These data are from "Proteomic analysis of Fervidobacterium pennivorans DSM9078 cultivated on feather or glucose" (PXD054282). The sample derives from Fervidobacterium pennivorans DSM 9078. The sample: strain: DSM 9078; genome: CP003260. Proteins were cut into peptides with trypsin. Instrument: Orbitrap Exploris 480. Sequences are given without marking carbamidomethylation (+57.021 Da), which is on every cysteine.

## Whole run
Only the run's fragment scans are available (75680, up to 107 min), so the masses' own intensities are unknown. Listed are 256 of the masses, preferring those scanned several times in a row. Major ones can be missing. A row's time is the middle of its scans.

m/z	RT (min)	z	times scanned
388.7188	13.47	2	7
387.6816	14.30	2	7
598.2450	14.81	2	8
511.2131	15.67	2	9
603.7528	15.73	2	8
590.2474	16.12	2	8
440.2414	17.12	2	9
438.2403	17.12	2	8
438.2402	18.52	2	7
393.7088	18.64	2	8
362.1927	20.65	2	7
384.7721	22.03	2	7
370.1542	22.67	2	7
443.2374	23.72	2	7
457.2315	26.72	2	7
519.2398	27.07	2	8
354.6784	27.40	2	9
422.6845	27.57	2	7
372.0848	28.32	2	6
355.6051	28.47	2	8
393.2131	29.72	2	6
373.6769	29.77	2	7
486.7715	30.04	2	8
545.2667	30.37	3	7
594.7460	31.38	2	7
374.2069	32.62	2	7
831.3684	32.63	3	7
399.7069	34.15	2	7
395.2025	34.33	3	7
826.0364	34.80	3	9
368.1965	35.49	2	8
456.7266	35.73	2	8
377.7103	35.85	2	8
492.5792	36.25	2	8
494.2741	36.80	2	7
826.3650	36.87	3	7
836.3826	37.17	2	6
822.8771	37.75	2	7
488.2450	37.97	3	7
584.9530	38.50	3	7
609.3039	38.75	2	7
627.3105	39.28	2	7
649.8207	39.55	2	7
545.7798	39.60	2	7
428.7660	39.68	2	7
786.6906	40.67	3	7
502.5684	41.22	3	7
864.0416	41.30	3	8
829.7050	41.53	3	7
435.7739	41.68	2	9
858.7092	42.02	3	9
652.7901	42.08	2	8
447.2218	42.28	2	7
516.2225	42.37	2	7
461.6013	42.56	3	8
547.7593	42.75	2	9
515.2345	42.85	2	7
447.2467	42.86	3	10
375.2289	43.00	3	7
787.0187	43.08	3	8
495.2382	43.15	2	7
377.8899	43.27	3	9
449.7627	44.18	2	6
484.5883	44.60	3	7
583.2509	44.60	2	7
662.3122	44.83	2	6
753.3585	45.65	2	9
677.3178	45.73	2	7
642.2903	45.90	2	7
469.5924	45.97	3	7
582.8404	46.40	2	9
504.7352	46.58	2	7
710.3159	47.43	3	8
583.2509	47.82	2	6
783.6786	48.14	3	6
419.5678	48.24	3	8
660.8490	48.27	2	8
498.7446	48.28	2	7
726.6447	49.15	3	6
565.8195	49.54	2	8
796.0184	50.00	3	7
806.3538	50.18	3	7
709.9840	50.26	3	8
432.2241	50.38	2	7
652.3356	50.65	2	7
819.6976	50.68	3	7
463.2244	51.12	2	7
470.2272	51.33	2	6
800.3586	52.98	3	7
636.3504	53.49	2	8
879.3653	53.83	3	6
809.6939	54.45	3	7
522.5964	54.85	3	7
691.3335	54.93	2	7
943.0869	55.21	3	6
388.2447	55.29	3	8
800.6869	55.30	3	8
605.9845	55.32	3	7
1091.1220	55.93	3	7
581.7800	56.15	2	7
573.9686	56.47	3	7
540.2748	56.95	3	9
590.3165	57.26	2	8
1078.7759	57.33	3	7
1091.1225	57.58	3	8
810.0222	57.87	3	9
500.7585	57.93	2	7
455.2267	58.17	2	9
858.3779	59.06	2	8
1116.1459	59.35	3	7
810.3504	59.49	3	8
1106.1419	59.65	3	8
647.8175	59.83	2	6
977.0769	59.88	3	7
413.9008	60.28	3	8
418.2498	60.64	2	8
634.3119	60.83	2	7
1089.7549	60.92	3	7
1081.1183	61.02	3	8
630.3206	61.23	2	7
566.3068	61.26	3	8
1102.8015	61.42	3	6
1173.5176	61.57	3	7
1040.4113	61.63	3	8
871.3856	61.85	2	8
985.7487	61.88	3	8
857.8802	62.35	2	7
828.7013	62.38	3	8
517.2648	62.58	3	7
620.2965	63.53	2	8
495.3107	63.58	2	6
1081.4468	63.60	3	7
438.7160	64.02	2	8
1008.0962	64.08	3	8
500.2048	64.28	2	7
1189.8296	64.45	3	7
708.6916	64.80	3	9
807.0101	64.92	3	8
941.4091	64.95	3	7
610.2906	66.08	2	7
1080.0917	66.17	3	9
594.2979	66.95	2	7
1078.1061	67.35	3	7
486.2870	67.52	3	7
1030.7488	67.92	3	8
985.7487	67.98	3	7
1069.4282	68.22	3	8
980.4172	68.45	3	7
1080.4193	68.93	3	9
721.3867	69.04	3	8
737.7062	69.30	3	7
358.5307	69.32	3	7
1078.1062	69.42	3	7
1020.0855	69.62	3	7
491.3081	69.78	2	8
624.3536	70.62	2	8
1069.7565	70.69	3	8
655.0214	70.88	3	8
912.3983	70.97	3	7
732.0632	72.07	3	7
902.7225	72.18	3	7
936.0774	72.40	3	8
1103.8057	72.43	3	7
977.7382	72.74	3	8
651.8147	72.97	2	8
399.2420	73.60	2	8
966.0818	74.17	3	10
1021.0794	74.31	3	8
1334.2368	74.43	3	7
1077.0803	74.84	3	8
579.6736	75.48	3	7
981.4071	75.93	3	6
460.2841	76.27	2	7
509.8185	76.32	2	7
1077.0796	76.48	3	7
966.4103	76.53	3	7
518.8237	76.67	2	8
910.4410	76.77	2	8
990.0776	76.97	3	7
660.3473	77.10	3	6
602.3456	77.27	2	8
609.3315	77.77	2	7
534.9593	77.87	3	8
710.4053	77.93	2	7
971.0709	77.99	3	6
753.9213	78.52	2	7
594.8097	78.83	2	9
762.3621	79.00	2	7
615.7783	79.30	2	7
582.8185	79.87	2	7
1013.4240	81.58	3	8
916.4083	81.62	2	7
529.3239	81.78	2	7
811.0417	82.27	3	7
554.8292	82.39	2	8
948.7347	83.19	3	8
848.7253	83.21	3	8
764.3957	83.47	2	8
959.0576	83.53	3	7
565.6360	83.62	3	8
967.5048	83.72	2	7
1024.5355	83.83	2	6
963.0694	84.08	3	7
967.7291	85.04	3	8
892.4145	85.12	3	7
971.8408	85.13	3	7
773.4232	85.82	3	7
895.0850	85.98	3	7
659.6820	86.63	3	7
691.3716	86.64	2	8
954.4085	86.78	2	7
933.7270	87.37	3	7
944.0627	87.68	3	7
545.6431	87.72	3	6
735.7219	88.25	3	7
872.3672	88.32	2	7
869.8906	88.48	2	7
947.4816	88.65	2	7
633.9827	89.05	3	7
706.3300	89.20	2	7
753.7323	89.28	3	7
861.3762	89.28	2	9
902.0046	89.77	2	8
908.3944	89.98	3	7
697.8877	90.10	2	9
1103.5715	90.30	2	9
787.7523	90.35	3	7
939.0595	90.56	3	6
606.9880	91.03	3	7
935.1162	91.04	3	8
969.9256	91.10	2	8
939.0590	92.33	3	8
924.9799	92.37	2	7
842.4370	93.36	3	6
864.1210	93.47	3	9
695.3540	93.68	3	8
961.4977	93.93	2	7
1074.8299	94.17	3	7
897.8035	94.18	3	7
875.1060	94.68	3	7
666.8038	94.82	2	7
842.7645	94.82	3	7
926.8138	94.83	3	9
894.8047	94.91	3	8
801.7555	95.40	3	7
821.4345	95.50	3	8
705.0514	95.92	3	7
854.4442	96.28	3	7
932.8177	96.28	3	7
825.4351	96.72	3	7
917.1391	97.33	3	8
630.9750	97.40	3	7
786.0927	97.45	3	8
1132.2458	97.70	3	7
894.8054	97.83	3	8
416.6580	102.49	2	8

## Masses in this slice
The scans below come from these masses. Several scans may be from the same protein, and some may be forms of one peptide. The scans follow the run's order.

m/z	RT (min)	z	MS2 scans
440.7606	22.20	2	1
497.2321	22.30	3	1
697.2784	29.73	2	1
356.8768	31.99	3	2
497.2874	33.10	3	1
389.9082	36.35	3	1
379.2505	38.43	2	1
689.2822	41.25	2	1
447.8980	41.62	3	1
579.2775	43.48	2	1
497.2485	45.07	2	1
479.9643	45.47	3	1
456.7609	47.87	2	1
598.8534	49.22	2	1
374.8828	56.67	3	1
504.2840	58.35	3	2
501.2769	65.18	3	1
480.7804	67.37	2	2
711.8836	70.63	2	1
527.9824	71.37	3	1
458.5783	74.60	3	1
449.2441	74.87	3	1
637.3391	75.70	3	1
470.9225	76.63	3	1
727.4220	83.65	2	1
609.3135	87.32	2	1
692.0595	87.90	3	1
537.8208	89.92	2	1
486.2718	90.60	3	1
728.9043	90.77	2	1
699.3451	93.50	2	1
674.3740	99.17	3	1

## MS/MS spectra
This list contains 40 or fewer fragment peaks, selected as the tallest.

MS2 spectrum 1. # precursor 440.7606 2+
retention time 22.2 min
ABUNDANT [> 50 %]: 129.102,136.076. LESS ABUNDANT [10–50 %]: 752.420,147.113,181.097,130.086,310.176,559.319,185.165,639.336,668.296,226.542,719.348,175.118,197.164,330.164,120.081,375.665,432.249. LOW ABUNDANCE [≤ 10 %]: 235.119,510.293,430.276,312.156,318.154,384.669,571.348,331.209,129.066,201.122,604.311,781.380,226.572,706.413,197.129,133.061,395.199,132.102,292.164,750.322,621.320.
Identified fragments: 147.113 -> y1, 310.176 -> y2, 510.293 -> y4, 639.336 -> y5, 752.420 -> y6, 571.348 -> b5, 129.102 -> y1-H2O, 130.086 -> y1-NH3, 292.164 -> y2-H2O, 621.320 -> y5-H2O, 432.249 -> p-NH3^2+, 312.156 -> internal LES-H2O, 330.164 -> internal LES, 136.076 -> immonium Y
Match: KLESLYK - good, 85%; KIESLYK - speculative, 15%
I/L variants: identical fragment masses.
From: endopeptidase La (Ferpe_1974, H9UES9)
Likely also present: YCEVVGR, charge 2, m/z 441.71; its peaks: 175.118 -> y1, 331.209 -> y3, 430.276 -> y4, 559.319 -> y5, 719.348 -> y6

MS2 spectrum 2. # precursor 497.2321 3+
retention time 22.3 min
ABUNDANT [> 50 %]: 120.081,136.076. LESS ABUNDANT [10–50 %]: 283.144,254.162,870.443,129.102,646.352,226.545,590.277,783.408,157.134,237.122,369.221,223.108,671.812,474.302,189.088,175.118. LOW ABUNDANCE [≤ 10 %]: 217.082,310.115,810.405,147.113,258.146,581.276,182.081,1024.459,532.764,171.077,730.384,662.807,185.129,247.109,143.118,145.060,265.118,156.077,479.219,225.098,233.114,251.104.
Identified fragments: 175.118 -> y1, 474.302 -> y4, 646.352 -> y6, 783.408 -> y7, 870.443 -> y8, 532.764 -> y10^2+, 590.277 -> y11^2+, 671.812 -> y12^2+, 581.276 -> y11-H2O^2+, 662.807 -> y12-H2O^2+, 283.144 -> a2, 225.098 -> internal HS, 310.115 -> internal DGH, 120.081 -> immonium F, 136.076 -> immonium Y
Match: FYDGHSHGDVISR - firm, 99%
From: ABC-type multidrug transport system, ATPase and permease component (Ferpe_0389, H9UAI6)

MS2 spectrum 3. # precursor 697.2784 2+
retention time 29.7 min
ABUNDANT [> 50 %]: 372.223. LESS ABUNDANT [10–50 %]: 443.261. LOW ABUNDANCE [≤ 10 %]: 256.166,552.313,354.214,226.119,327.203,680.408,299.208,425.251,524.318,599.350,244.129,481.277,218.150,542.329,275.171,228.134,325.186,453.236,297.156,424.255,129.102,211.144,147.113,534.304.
Identified fragments: -
Match: YGECVNYM(+15.99)GER - tentative, 60%
From: 6-phosphogluconate dehydrogenase, decarboxylating (Ferpe_0141, H9U9V3), if the peptide is right

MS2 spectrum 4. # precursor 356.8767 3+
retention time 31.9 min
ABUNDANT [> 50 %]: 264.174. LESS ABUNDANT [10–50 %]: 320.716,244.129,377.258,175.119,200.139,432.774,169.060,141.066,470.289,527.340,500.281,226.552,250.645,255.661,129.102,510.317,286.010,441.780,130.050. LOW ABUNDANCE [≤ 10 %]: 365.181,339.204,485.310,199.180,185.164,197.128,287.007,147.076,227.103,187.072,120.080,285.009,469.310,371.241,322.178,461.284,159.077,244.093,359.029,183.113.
Identified fragments: 175.119 -> y1, 527.340 -> y4, 264.174 -> y4^2+, 320.716 -> y5^2+, 377.258 -> y6^2+, 441.780 -> y7^2+, 470.289 -> y8^2+, 187.072 -> b2, 510.317 -> y4-NH3, 255.661 -> y4-NH3^2+, 432.774 -> y7-H2O^2+, 461.284 -> y8-H2O^2+, 169.060 -> b2-H2O, 159.077 -> a2, 197.128 -> internal PV
Match: EGELLPVRR - firm, 99%
From: endopeptidase La (Ferpe_1974, H9UES9)

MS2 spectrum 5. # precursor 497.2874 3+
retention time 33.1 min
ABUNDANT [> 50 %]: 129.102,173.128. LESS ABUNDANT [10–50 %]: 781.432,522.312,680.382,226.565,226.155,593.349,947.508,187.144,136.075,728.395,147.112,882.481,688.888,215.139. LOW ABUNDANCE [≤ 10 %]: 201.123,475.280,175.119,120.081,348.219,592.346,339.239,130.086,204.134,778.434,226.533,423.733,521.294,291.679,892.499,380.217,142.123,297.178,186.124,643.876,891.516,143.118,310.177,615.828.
Identified fragments: 147.112 -> y1, 521.294 -> y5, 778.434 -> y7, 891.516 -> y8, 688.888 -> y12^2+, 129.102 -> y1-H2O, 130.086 -> y1-NH3, 615.828 -> y11-H2O^2+, 680.382 -> y12-NH3^2+
Match: IKEDIIEKVSSTK - good, 90%
From: endopeptidase La (Ferpe_1974, H9UES9)

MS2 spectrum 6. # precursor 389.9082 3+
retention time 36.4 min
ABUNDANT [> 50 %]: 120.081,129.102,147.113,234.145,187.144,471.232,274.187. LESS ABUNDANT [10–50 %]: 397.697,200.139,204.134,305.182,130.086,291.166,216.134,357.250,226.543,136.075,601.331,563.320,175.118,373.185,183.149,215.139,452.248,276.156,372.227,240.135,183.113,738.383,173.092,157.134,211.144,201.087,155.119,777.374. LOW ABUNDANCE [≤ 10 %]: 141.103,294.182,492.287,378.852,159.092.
Identified fragments: 147.113 -> y1, 357.250 -> y3, 215.139 -> b2, 601.331 -> b5, 129.102 -> y1-H2O, 130.086 -> y1-NH3, 187.144 -> a2
Match: TLRTEPIPLK - fair, 70%
From: endopeptidase La (Ferpe_1974, H9UES9), if the peptide is right

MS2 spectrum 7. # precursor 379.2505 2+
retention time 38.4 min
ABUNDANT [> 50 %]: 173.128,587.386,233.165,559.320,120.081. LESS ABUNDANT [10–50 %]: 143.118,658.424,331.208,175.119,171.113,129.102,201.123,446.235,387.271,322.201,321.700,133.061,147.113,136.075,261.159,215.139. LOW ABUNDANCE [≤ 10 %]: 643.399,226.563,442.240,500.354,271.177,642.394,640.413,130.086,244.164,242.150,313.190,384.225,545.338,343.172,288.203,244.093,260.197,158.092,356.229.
Identified fragments: 175.119 -> y1, 288.203 -> y2, 387.271 -> y3, 500.354 -> y4, 587.386 -> y5, 658.424 -> y6, 171.113 -> b2, 158.092 -> y1-NH3, 271.177 -> y2-NH3, 640.413 -> y6-H2O, 143.118 -> a2
Match: VASIVLR - firm, 99%
From: 6-phosphogluconate dehydrogenase, decarboxylating (Ferpe_0141, H9U9V3)

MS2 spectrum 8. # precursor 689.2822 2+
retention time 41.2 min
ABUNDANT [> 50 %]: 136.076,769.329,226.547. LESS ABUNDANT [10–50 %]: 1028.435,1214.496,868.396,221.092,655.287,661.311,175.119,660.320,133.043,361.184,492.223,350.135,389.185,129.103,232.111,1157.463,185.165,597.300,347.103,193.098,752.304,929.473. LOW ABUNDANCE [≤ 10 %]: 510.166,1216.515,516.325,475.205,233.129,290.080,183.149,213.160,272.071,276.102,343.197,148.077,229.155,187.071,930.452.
Identified fragments: 175.119 -> y1, 361.184 -> y3, 492.223 -> y4, 655.287 -> y5, 769.329 -> y6, 868.396 -> y7, 1028.435 -> y8, 1157.463 -> y9, 1214.496 -> y10, 221.092 -> b2, 350.135 -> b3, 510.166 -> b4, 752.304 -> y6-NH3, 193.098 -> a2, 187.071 -> internal GE, 272.071 -> internal EC-H2O, 290.080 -> internal EC, 347.103 -> internal GEC, 133.043 -> immonium C(cam), 136.076 -> immonium Y
Match: YGECVNYMGER - firm, 99%
From: 6-phosphogluconate dehydrogenase, decarboxylating (Ferpe_0141, H9U9V3)

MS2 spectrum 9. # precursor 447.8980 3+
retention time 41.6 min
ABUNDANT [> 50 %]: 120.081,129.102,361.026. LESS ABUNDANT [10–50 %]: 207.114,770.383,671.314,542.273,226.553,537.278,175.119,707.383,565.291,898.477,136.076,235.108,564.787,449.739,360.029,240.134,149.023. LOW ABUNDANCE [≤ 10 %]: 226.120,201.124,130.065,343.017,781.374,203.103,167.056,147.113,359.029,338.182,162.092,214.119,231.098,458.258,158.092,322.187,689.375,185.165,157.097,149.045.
Identified fragments: 175.119 -> y1, 338.182 -> y2, 542.273 -> y4, 671.314 -> y5, 770.383 -> y6, 898.477 -> y7, 449.739 -> y7^2+, 564.787 -> y9^2+, 214.119 -> b3, 158.092 -> y1-NH3, 129.102 -> internal GV-CO, 157.097 -> internal GV, 201.124 -> internal VT, 203.103 -> internal TE-CO, 231.098 -> internal TE, 458.258 -> internal VTEK, 120.081 -> immonium F, 136.076 -> immonium Y, 565.291 -> y9^2+ isotope
Match: GGVTEKVEGFYR - firm, 99%
From: endopeptidase La (Ferpe_1974, H9UES9)

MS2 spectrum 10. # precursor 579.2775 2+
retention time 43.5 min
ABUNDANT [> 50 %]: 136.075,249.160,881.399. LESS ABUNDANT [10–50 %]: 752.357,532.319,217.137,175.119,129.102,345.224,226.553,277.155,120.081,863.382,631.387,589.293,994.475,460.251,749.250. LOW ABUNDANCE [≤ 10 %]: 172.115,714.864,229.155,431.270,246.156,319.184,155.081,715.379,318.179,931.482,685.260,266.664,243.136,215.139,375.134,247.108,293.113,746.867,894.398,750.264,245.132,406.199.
Identified fragments: 175.119 -> y1, 246.156 -> y2, 345.224 -> y3, 460.251 -> y4, 589.293 -> y5, 752.357 -> y6, 881.399 -> y7, 994.475 -> y8, 277.155 -> b2, 406.199 -> b3, 863.382 -> y7-H2O, 249.160 -> a2, 215.139 -> internal IE-CO, 243.136 -> internal IE, 293.113 -> internal EY, 136.075 -> immonium Y
Match: YIEYEDVAR - firm, 99%
From: endopeptidase La (Ferpe_1974, H9UES9)

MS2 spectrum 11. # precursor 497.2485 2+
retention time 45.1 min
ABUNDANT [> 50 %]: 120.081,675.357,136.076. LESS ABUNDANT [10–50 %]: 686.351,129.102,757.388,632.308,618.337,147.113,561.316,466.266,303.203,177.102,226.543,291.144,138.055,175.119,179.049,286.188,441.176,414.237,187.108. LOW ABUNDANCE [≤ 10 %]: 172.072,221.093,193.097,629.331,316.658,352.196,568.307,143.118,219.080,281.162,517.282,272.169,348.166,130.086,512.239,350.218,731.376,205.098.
Identified fragments: 175.119 -> y1, 561.316 -> y5, 281.162 -> y5^2+, 618.337 -> y6, 675.357 -> y7, 172.072 -> b3, 120.081 -> immonium F
Match: GGGFGGPAFAR - firm, 99%
From: ABC-type multidrug transport system, ATPase and permease component (Ferpe_0389, H9UAI6)

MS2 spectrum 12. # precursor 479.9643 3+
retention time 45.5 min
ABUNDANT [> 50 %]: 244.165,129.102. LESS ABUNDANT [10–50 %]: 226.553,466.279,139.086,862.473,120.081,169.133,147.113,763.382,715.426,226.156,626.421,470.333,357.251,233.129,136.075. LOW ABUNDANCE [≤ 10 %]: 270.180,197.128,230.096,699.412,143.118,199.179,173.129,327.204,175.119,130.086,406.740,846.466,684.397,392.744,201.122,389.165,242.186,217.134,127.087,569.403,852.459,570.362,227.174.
Identified fragments: 147.113 -> y1, 244.165 -> y2, 357.251 -> y3, 470.333 -> y4, 569.403 -> y5, 626.421 -> y6, 242.186 -> b2, 570.362 -> b6, 684.397 -> b7, 406.740 -> b8^2+, 129.102 -> y1-H2O, 130.086 -> y1-NH3, 226.156 -> y2-H2O, 852.459 -> b9-NH3, 270.180 -> internal GVI
Match: IKGLTGNQGVIIPK - firm, 99%
From: endopeptidase La (Ferpe_1974, H9UES9)

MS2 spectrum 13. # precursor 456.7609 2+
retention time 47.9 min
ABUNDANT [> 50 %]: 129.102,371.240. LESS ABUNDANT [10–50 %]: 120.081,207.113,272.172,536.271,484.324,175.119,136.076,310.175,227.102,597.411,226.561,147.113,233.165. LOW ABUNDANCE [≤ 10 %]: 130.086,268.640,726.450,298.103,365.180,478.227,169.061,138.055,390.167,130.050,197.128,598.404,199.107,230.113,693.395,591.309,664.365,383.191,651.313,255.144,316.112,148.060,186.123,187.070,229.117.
Relative to scan 4, the neutral mass is about 156.10 Da lighter. The peaks in common include scan 4's b2 and y1. Shifted by that mass: scan 4's y4 to 371.240 (y3 here).
Identified fragments: 175.119 -> y1, 371.240 -> y3, 484.324 -> y4, 597.411 -> y5, 726.450 -> y6, 187.070 -> b2, 316.112 -> b3, 169.061 -> b2-H2O, 298.103 -> b3-H2O
Match: EGELLPVR - firm, 98%
From: endopeptidase La (Ferpe_1974, H9UES9)
Likely also present: SFKDLLKPEYK, charge 3, m/z 456.59; its peaks: 147.113 -> y1, 310.175 -> y2, 478.227 -> b4, 536.271 -> y4, 591.309 -> b5, 664.365 -> y5

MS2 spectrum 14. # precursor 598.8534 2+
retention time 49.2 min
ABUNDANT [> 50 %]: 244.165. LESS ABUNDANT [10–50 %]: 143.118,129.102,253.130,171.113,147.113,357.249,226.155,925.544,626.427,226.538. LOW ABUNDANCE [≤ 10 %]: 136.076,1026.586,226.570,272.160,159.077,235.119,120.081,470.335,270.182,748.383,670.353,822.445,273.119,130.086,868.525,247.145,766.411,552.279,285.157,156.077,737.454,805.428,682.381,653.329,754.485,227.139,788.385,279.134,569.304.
Compared with scan 12, this peptide measures about 241.18 Da lighter. Shared peaks include scan 12's y1, y2, y3, y4 and y6.
Identified fragments: 147.113 -> y1, 244.165 -> y2, 357.249 -> y3, 470.335 -> y4, 626.427 -> y6, 754.485 -> y7, 868.525 -> y8, 925.544 -> y9, 1026.586 -> y10, 171.113 -> b2, 272.160 -> b3, 129.102 -> y1-H2O, 130.086 -> y1-NH3, 226.155 -> y2-H2O, 227.139 -> y2-NH3, 737.454 -> y7-NH3, 822.445 -> b9-H2O, 143.118 -> a2, 159.077 -> internal TG, 270.182 -> internal GVI, 273.119 -> internal TGN, 285.157 -> internal QGV
Match: GLTGNQGVIIPK - firm, 99%
From: endopeptidase La (Ferpe_1974, H9UES9)

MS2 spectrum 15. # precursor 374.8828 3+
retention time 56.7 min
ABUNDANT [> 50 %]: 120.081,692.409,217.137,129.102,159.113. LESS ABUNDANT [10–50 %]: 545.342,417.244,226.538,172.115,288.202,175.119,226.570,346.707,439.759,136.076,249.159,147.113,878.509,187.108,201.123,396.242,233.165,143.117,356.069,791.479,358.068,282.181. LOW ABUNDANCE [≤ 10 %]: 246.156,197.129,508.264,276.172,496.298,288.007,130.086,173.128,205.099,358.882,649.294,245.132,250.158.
Identified fragments: 175.119 -> y1, 288.202 -> y2, 417.244 -> y3, 545.342 -> y4, 692.409 -> y5, 346.707 -> y5^2+, 791.479 -> y6, 396.242 -> y6^2+, 878.509 -> y7, 439.759 -> y7^2+, 496.298 -> y8^2+, 245.132 -> b2, 217.137 -> a2, 159.113 -> internal SV-CO, 173.128 -> internal IS-CO, 187.108 -> internal SV, 201.123 -> internal IS, 276.172 -> internal FK, 120.081 -> immonium F
Match: MISVFKELR - firm, 99%
From: 6-phosphogluconate dehydrogenase, decarboxylating (Ferpe_0141, H9U9V3)

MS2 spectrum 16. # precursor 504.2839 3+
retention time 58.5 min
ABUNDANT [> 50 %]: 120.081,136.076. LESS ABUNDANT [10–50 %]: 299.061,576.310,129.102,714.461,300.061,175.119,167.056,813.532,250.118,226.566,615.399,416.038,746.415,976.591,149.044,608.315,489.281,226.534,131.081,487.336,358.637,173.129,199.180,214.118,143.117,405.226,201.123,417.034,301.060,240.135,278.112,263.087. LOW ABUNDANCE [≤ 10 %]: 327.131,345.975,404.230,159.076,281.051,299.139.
Identified fragments: 175.119 -> y1, 487.336 -> y4, 615.399 -> y5, 714.461 -> y6, 813.532 -> y7, 976.591 -> y8, 159.076 -> b2, 240.135 -> b3-H2O, 131.081 -> a2, 136.076 -> immonium Y
Match: GTVNYYVVQALKR - firm, 99%
From: endopeptidase La (Ferpe_1974, H9UES9)

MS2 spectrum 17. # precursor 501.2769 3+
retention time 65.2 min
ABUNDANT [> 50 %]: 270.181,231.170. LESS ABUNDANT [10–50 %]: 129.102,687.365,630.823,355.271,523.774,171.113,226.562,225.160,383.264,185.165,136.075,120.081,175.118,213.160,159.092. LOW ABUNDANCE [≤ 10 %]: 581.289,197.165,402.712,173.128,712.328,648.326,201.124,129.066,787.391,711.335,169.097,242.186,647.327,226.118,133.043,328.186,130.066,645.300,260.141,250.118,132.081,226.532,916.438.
Identified fragments: 175.118 -> y1, 402.712 -> y5^2+, 523.774 -> y7^2+, 581.289 -> y8^2+, 630.823 -> y9^2+, 687.365 -> y10^2+, 242.186 -> b2, 787.391 -> y5-NH3, 916.438 -> y6-NH3, 225.160 -> b2-NH3, 328.186 -> internal LVD, 120.081 -> immonium F, 136.075 -> immonium Y
Match: KLVDLEYYFRR - firm, 99%
From: endopeptidase La (Ferpe_1974, H9UES9)

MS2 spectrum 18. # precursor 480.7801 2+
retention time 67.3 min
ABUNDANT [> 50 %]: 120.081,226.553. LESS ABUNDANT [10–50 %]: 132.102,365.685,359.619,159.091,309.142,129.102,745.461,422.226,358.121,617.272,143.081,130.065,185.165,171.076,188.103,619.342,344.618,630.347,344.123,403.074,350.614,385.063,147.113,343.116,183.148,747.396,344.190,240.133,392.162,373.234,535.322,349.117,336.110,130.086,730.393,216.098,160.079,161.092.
Identified fragments: 147.113 -> y1, 535.322 -> y5, 745.461 -> y7, 373.234 -> y7^2+, 216.098 -> b2, 129.102 -> y1-H2O, 130.086 -> y1-NH3, 188.103 -> a2, 120.081 -> immonium F
Match: NTPLAGFLK - good, 90%
From: ABC-type multidrug transport system, ATPase and permease component (Ferpe_0389, H9UAI6)

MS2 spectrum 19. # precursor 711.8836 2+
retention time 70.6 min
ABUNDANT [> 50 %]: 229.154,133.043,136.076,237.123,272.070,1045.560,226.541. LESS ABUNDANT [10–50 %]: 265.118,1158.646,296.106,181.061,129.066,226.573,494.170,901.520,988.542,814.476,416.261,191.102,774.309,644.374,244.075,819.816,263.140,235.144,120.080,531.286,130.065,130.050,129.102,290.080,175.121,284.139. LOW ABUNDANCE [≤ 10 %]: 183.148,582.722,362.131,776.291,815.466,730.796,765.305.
Identified fragments: 175.121 -> y1, 416.261 -> y3, 531.286 -> y4, 644.374 -> y5, 814.476 -> y7, 988.542 -> y9, 1045.560 -> y10, 1158.646 -> y11, 265.118 -> b2, 237.123 -> a2, 136.076 -> immonium Y
Match: TYLGSSGILDIQR - firm, 99%
From: endopeptidase La (Ferpe_1974, H9UES9)

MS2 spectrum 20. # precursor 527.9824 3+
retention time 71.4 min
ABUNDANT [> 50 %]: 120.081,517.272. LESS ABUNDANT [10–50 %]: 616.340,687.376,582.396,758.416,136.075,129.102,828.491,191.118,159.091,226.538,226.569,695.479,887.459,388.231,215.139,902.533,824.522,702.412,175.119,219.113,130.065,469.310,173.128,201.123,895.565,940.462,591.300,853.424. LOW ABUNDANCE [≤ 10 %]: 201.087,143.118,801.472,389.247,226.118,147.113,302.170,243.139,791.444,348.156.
Identified fragments: 175.119 -> y1, 388.231 -> y3, 517.272 -> y4, 616.340 -> y5, 687.376 -> y6, 758.416 -> y7, 887.459 -> y8, 469.310 -> b4, 582.396 -> b5, 695.479 -> b6, 824.522 -> b7, 895.565 -> b8
Match: KVQLLIEAAVENVR - firm, 99%
From: endopeptidase La (Ferpe_1974, H9UES9)

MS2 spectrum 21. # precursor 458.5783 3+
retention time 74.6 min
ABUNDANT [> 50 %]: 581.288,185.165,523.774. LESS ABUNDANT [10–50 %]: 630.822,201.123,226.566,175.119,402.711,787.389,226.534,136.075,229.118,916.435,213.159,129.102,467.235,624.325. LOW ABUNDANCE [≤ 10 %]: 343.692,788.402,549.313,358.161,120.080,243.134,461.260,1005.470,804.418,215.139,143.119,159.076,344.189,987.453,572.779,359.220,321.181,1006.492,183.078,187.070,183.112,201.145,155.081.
Compared with scan 17, the neutral mass is about 128.10 Da lighter. Shared peaks include scan 17's y1, y5^2+, y7^2+, y8^2+ and y9^2+.
Identified fragments: 175.119 -> y1, 321.181 -> y4^2+, 804.418 -> y5, 402.711 -> y5^2+, 467.235 -> y6^2+, 523.774 -> y7^2+, 581.288 -> y8^2+, 630.822 -> y9^2+, 213.159 -> b2, 461.260 -> y3-NH3, 624.325 -> y4-NH3, 787.389 -> y5-NH3, 916.435 -> y6-NH3, 572.779 -> y8-NH3^2+, 185.165 -> a2, 201.123 -> internal DL-CO, 215.139 -> internal LE-CO, 229.118 -> internal DL, 243.134 -> internal LE, 358.161 -> internal DLE, 120.080 -> immonium F, 136.075 -> immonium Y
Match: LVDLEYYFRR - firm, 99%
From: endopeptidase La (Ferpe_1974, H9UES9)

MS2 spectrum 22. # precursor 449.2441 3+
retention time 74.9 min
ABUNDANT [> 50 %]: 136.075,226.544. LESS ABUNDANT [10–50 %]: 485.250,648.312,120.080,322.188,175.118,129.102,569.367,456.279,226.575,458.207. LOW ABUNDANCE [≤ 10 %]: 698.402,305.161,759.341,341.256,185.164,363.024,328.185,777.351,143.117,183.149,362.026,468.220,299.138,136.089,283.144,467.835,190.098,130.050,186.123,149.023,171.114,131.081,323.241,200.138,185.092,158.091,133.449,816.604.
Identified fragments: 175.118 -> y1, 322.188 -> y2, 485.250 -> y3, 648.312 -> y4, 777.351 -> y5, 341.256 -> b3, 456.279 -> b4, 569.367 -> b5, 698.402 -> b6, 158.091 -> y1-NH3, 305.161 -> y2-NH3, 468.220 -> y3-NH3, 759.341 -> y5-H2O, 323.241 -> b3-H2O, 328.185 -> internal LVD, 120.080 -> immonium F, 136.075 -> immonium Y
Match: KLVDLEYYFR - firm, 99%
From: endopeptidase La (Ferpe_1974, H9UES9)

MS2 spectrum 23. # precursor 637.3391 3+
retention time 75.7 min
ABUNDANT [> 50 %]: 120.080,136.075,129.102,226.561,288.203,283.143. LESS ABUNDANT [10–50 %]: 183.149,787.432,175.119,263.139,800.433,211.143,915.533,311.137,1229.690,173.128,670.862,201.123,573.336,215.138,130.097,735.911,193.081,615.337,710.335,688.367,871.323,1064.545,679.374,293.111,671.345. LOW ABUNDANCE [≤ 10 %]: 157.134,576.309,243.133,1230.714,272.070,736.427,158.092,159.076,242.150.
Identified fragments: 175.119 -> y1, 288.203 -> y2, 573.336 -> y5, 688.367 -> y6, 787.432 -> y7, 915.533 -> y8, 1229.690 -> y12, 615.337 -> y12^2+, 679.374 -> y13^2+, 735.911 -> y14^2+, 800.433 -> y15^2+, 311.137 -> b2, 158.092 -> y1-NH3, 671.345 -> y6-NH3, 670.862 -> y13-NH3^2+, 283.143 -> a2, 173.128 -> internal SI-CO, 201.123 -> internal SI, 215.138 -> internal EI-CO, 242.150 -> internal IQ, 243.133 -> internal EI, 293.111 -> internal YE, 120.080 -> immonium F, 136.075 -> immonium Y
Match: FYEIQGGSIKVDGIDIR - firm, 99%
From: ABC-type multidrug transport system, ATPase and permease component (Ferpe_0389, H9UAI6)

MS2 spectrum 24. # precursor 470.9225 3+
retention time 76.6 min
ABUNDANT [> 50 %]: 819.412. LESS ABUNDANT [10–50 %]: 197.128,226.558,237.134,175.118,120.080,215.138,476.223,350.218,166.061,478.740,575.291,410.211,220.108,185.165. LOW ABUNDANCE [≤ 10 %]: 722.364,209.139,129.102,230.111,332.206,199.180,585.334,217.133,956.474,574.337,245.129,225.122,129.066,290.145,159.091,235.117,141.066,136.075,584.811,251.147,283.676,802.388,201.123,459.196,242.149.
Identified fragments: 175.118 -> y1, 290.145 -> y2, 476.223 -> y3, 575.291 -> y4, 722.364 -> y5, 819.412 -> y6, 410.211 -> y6^2+, 956.474 -> y7, 478.740 -> y7^2+, 584.811 -> y9^2+, 459.196 -> y3-NH3, 802.388 -> y6-NH3, 225.122 -> b2-H2O, 574.337 -> b5-H2O, 215.138 -> a2, 209.139 -> internal VH-CO, 217.133 -> internal PF-CO, 235.117 -> internal HP, 237.134 -> internal VH, 245.129 -> internal PF, 350.218 -> internal LVH, 120.080 -> immonium F, 159.091 -> immonium W
Match: ELLVHPFVWDR - firm, 99%
From: endopeptidase La (Ferpe_1974, H9UES9)

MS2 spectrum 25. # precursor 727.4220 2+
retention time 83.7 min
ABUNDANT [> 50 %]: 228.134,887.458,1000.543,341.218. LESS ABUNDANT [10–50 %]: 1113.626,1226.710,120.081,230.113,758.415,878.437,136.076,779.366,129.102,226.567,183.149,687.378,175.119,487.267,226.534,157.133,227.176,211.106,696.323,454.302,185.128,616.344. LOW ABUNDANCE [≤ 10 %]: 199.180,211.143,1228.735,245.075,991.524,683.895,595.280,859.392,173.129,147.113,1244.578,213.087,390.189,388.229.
Compared with scan 20, the neutral mass is about 128.10 Da lighter. Recurring here: that scan's y1, y3, y5, y6, y7 and y8. Shifted by that mass: scan 20's b4 to 341.218 (b3 here), b5 to 454.302 (b4 here).
Identified fragments: 175.119 -> y1, 388.229 -> y3, 616.344 -> y5, 687.378 -> y6, 758.415 -> y7, 887.458 -> y8, 1000.543 -> y9, 1113.626 -> y10, 1226.710 -> y11, 228.134 -> b2, 341.218 -> b3, 454.302 -> b4, 211.106 -> b2-NH3, 199.180 -> internal LL-CO, 227.176 -> internal LL
Match: VQLLIEAAVENVR - firm, 99%
From: endopeptidase La (Ferpe_1974, H9UES9)

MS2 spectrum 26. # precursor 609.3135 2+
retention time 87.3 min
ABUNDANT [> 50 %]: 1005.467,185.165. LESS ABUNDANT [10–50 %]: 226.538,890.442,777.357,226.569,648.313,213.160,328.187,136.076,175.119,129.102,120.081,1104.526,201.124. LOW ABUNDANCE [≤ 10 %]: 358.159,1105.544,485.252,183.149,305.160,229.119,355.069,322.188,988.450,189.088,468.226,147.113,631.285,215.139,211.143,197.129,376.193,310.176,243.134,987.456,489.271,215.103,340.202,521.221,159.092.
Relative to scan 22, this peptide measures about 128.10 Da lighter. Shared peaks include scan 22's y1, y2, y3, y4 and y5. Moved by the same mass: scan 22's b3 to 213.160 (b2 here), b4 to 328.187 (b3 here).
Identified fragments: 175.119 -> y1, 322.188 -> y2, 485.252 -> y3, 648.313 -> y4, 777.357 -> y5, 890.442 -> y6, 1005.467 -> y7, 1104.526 -> y8, 213.160 -> b2, 328.187 -> b3, 305.160 -> y2-NH3, 468.226 -> y3-NH3, 631.285 -> y4-NH3, 987.456 -> y7-H2O, 988.450 -> y7-NH3, 310.176 -> b3-H2O, 185.165 -> a2, 201.124 -> internal DL-CO, 215.103 -> internal VD, 215.139 -> internal LE-CO, 229.119 -> internal DL, 243.134 -> internal LE, 358.159 -> internal DLE, 521.221 -> internal DLEY, 120.081 -> immonium F, 136.076 -> immonium Y
Match: LVDLEYYFR - firm, 99%
From: endopeptidase La (Ferpe_1974, H9UES9)

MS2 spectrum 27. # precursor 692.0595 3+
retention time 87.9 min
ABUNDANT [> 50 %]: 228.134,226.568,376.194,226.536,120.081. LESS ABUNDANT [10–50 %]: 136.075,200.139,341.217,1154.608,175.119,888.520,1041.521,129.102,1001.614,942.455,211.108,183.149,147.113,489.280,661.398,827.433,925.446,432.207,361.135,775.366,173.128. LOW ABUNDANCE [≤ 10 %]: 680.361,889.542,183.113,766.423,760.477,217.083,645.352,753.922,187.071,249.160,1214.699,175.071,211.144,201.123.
Identified fragments: 175.119 -> y1, 661.398 -> y6, 760.477 -> y7, 888.520 -> y8, 1001.614 -> y9, 1214.699 -> y11, 753.922 -> y13^2+, 228.134 -> b2, 211.108 -> b2-NH3, 200.139 -> a2, 136.075 -> immonium Y
Match: NLNLLYENVIQVSSIAKR - good, 90%
From: 6-phosphogluconate dehydrogenase, decarboxylating (Ferpe_0141, H9U9V3)
Likely also present: VQLVDFGTFEVK, charge 2, m/z 691.37; its peaks: 147.113 -> y1, 341.217 -> b3, 680.361 -> y6, 827.433 -> y7, 942.455 -> y8, 1041.521 -> y9, 1154.608 -> y10

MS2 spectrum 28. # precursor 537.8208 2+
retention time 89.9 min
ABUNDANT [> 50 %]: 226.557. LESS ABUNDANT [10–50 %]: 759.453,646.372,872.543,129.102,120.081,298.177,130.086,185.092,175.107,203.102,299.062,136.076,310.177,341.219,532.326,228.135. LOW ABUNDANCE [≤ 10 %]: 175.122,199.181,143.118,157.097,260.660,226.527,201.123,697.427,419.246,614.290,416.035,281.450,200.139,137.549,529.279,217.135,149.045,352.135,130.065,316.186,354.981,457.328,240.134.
Identified fragments: 175.122 -> y1, 419.246 -> y3, 532.326 -> y4, 646.372 -> y5, 759.453 -> y6, 872.543 -> y7, 203.102 -> b2, 316.186 -> b3, 185.092 -> b2-H2O, 298.177 -> b3-H2O, 175.107 -> a2, 341.219 -> internal LIN
Match: TTLINLLMR - firm, 99%
From: ABC-type multidrug transport system, ATPase and permease component (Ferpe_0389, H9UAI6)

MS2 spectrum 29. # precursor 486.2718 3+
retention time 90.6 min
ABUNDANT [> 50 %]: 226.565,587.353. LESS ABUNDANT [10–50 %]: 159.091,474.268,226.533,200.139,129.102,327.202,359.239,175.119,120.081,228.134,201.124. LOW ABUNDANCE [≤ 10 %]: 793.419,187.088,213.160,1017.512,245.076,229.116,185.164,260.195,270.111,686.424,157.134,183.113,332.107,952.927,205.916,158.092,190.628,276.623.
Identified fragments: 175.119 -> y1, 359.239 -> y3, 474.268 -> y4, 587.353 -> y5, 686.424 -> y6, 1017.512 -> y9, 228.134 -> b2, 327.202 -> b3, 158.092 -> y1-NH3, 200.139 -> a2, 332.107 -> internal SDE
Match: NLVLSDEVLDAIR - firm, 99%
From: endopeptidase La (Ferpe_1974, H9UES9)

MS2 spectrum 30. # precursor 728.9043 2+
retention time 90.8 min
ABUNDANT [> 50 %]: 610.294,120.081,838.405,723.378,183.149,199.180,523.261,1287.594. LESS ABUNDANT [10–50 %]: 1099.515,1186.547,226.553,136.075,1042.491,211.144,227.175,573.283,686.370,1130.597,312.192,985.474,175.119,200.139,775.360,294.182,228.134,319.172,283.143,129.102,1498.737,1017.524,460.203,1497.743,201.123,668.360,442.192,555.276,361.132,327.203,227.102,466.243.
Same neutral mass as scan 29, at another charge and at about the same time. The peaks in common include scan 29's b2, b3, y1 and y9.
Identified fragments: 175.119 -> y1, 1017.524 -> y9, 1130.597 -> y10, 228.134 -> b2, 327.203 -> b3, 200.139 -> a2
Match: NLVLSDEVLDAIR - good, 90%
From: endopeptidase La (Ferpe_1974, H9UES9)

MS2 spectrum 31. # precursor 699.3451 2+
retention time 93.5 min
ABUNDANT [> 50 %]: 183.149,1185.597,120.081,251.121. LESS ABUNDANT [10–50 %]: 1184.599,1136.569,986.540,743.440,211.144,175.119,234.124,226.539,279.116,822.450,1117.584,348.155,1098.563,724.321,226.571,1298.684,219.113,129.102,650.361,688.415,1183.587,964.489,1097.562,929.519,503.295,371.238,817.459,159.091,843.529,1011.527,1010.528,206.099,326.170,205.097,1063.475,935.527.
Identified fragments: 175.119 -> y1, 371.238 -> y3, 688.415 -> y6, 817.459 -> y7, 1136.569 -> y10, 234.124 -> a2, 120.081 -> immonium F
Match: NFGDFEFGLPVR - fair, 80%
From: endopeptidase La (Ferpe_1974, H9UES9), if the peptide is right

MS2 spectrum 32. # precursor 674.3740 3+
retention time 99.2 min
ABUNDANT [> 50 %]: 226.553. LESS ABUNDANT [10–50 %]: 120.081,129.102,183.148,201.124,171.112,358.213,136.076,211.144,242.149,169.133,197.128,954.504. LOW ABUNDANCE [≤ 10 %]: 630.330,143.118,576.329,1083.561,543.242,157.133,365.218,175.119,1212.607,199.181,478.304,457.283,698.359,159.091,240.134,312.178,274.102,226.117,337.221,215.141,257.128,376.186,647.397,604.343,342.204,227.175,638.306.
Identified fragments: 175.119 -> y1, 954.504 -> y8, 1083.561 -> y9, 1212.607 -> y10, 171.112 -> b2, 242.149 -> b3, 457.283 -> y4-H2O, 337.221 -> b4-H2O, 143.118 -> a2, 342.204 -> internal LID, 120.081 -> immonium F
Match: LGALIDLLEEANFFATKR - good, 90%
From: endopeptidase La (Ferpe_1974, H9UES9)

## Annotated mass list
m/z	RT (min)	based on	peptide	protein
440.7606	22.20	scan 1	KLESLYK	endopeptidase La (H9UES9)
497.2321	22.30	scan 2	FYDGHSHGDVISR	ABC-type multidrug transport system, ATPase and permease component (H9UAI6)
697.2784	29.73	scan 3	YGECVNYM(+15.99)GER (uncertain)	6-phosphogluconate dehydrogenase, decarboxylating (H9U9V3), if the peptide is right
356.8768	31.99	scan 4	EGELLPVRR	endopeptidase La (H9UES9)
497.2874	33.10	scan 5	IKEDIIEKVSSTK	endopeptidase La (H9UES9)
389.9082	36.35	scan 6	TLRTEPIPLK (uncertain)	endopeptidase La (H9UES9), if the peptide is right
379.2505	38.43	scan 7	VASIVLR	6-phosphogluconate dehydrogenase, decarboxylating (H9U9V3)
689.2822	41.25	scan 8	YGECVNYMGER	6-phosphogluconate dehydrogenase, decarboxylating (H9U9V3)
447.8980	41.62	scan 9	GGVTEKVEGFYR	endopeptidase La (H9UES9)
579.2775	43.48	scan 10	YIEYEDVAR	endopeptidase La (H9UES9)
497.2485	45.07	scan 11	GGGFGGPAFAR	ABC-type multidrug transport system, ATPase and permease component (H9UAI6)
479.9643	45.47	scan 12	IKGLTGNQGVIIPK	endopeptidase La (H9UES9)
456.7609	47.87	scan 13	EGELLPVR	endopeptidase La (H9UES9)
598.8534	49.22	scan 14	GLTGNQGVIIPK	endopeptidase La (H9UES9)
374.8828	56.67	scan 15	MISVFKELR	6-phosphogluconate dehydrogenase, decarboxylating (H9U9V3)
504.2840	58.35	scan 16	GTVNYYVVQALKR	endopeptidase La (H9UES9)
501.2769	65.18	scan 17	KLVDLEYYFRR	endopeptidase La (H9UES9)
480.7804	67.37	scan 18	NTPLAGFLK	ABC-type multidrug transport system, ATPase and permease component (H9UAI6)
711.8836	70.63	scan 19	TYLGSSGILDIQR	endopeptidase La (H9UES9)
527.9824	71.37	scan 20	KVQLLIEAAVENVR	endopeptidase La (H9UES9)
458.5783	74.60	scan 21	LVDLEYYFRR	endopeptidase La (H9UES9)
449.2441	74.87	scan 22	KLVDLEYYFR	endopeptidase La (H9UES9)
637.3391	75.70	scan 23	FYEIQGGSIKVDGIDIR	ABC-type multidrug transport system, ATPase and permease component (H9UAI6)
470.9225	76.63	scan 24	ELLVHPFVWDR	endopeptidase La (H9UES9)
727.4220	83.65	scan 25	VQLLIEAAVENVR	endopeptidase La (H9UES9)
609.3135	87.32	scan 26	LVDLEYYFR	endopeptidase La (H9UES9)
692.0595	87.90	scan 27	NLNLLYENVIQVSSIAKR	6-phosphogluconate dehydrogenase, decarboxylating (H9U9V3)
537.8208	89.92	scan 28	TTLINLLMR	ABC-type multidrug transport system, ATPase and permease component (H9UAI6)
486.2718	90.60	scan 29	NLVLSDEVLDAIR	endopeptidase La (H9UES9)
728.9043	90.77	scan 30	NLVLSDEVLDAIR	endopeptidase La (H9UES9)
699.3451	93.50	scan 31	NFGDFEFGLPVR (uncertain)	endopeptidase La (H9UES9), if the peptide is right
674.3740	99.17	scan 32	LGALIDLLEEANFFATKR	endopeptidase La (H9UES9)

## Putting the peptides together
- Scans 1, 4, 5, 9, 10, 12, 13, 14, 16, 17, 19, 20, 21, 22, 24, 25, 26, 29, 30 and 32: 19 peptides of endopeptidase La (Ferpe_1974, H9UES9). These scans cover residues 209-229, 267-290, 358-368, 459-467, 491-508, 512-520, 580-592, 679-690, 694-707, 712-724 and 760-772 of its 793 residues. Scans 6 and 31 may belong here too.
- Scans 2, 11, 18, 23 and 28: 5 peptides of ABC-type multidrug transport system, ATPase and permease component (Ferpe_0389, H9UAI6). These scans cover residues 26-36, 98-106, 165-177 and 434-459 of its 638 residues.
- Scans 7, 8, 15 and 27: 4 peptides of 6-phosphogluconate dehydrogenase, decarboxylating (Ferpe_0141, H9U9V3). These scans cover residues 167-177, 235-241, 290-298 and 398-415 of its 474 residues. Scan 3 may belong here too.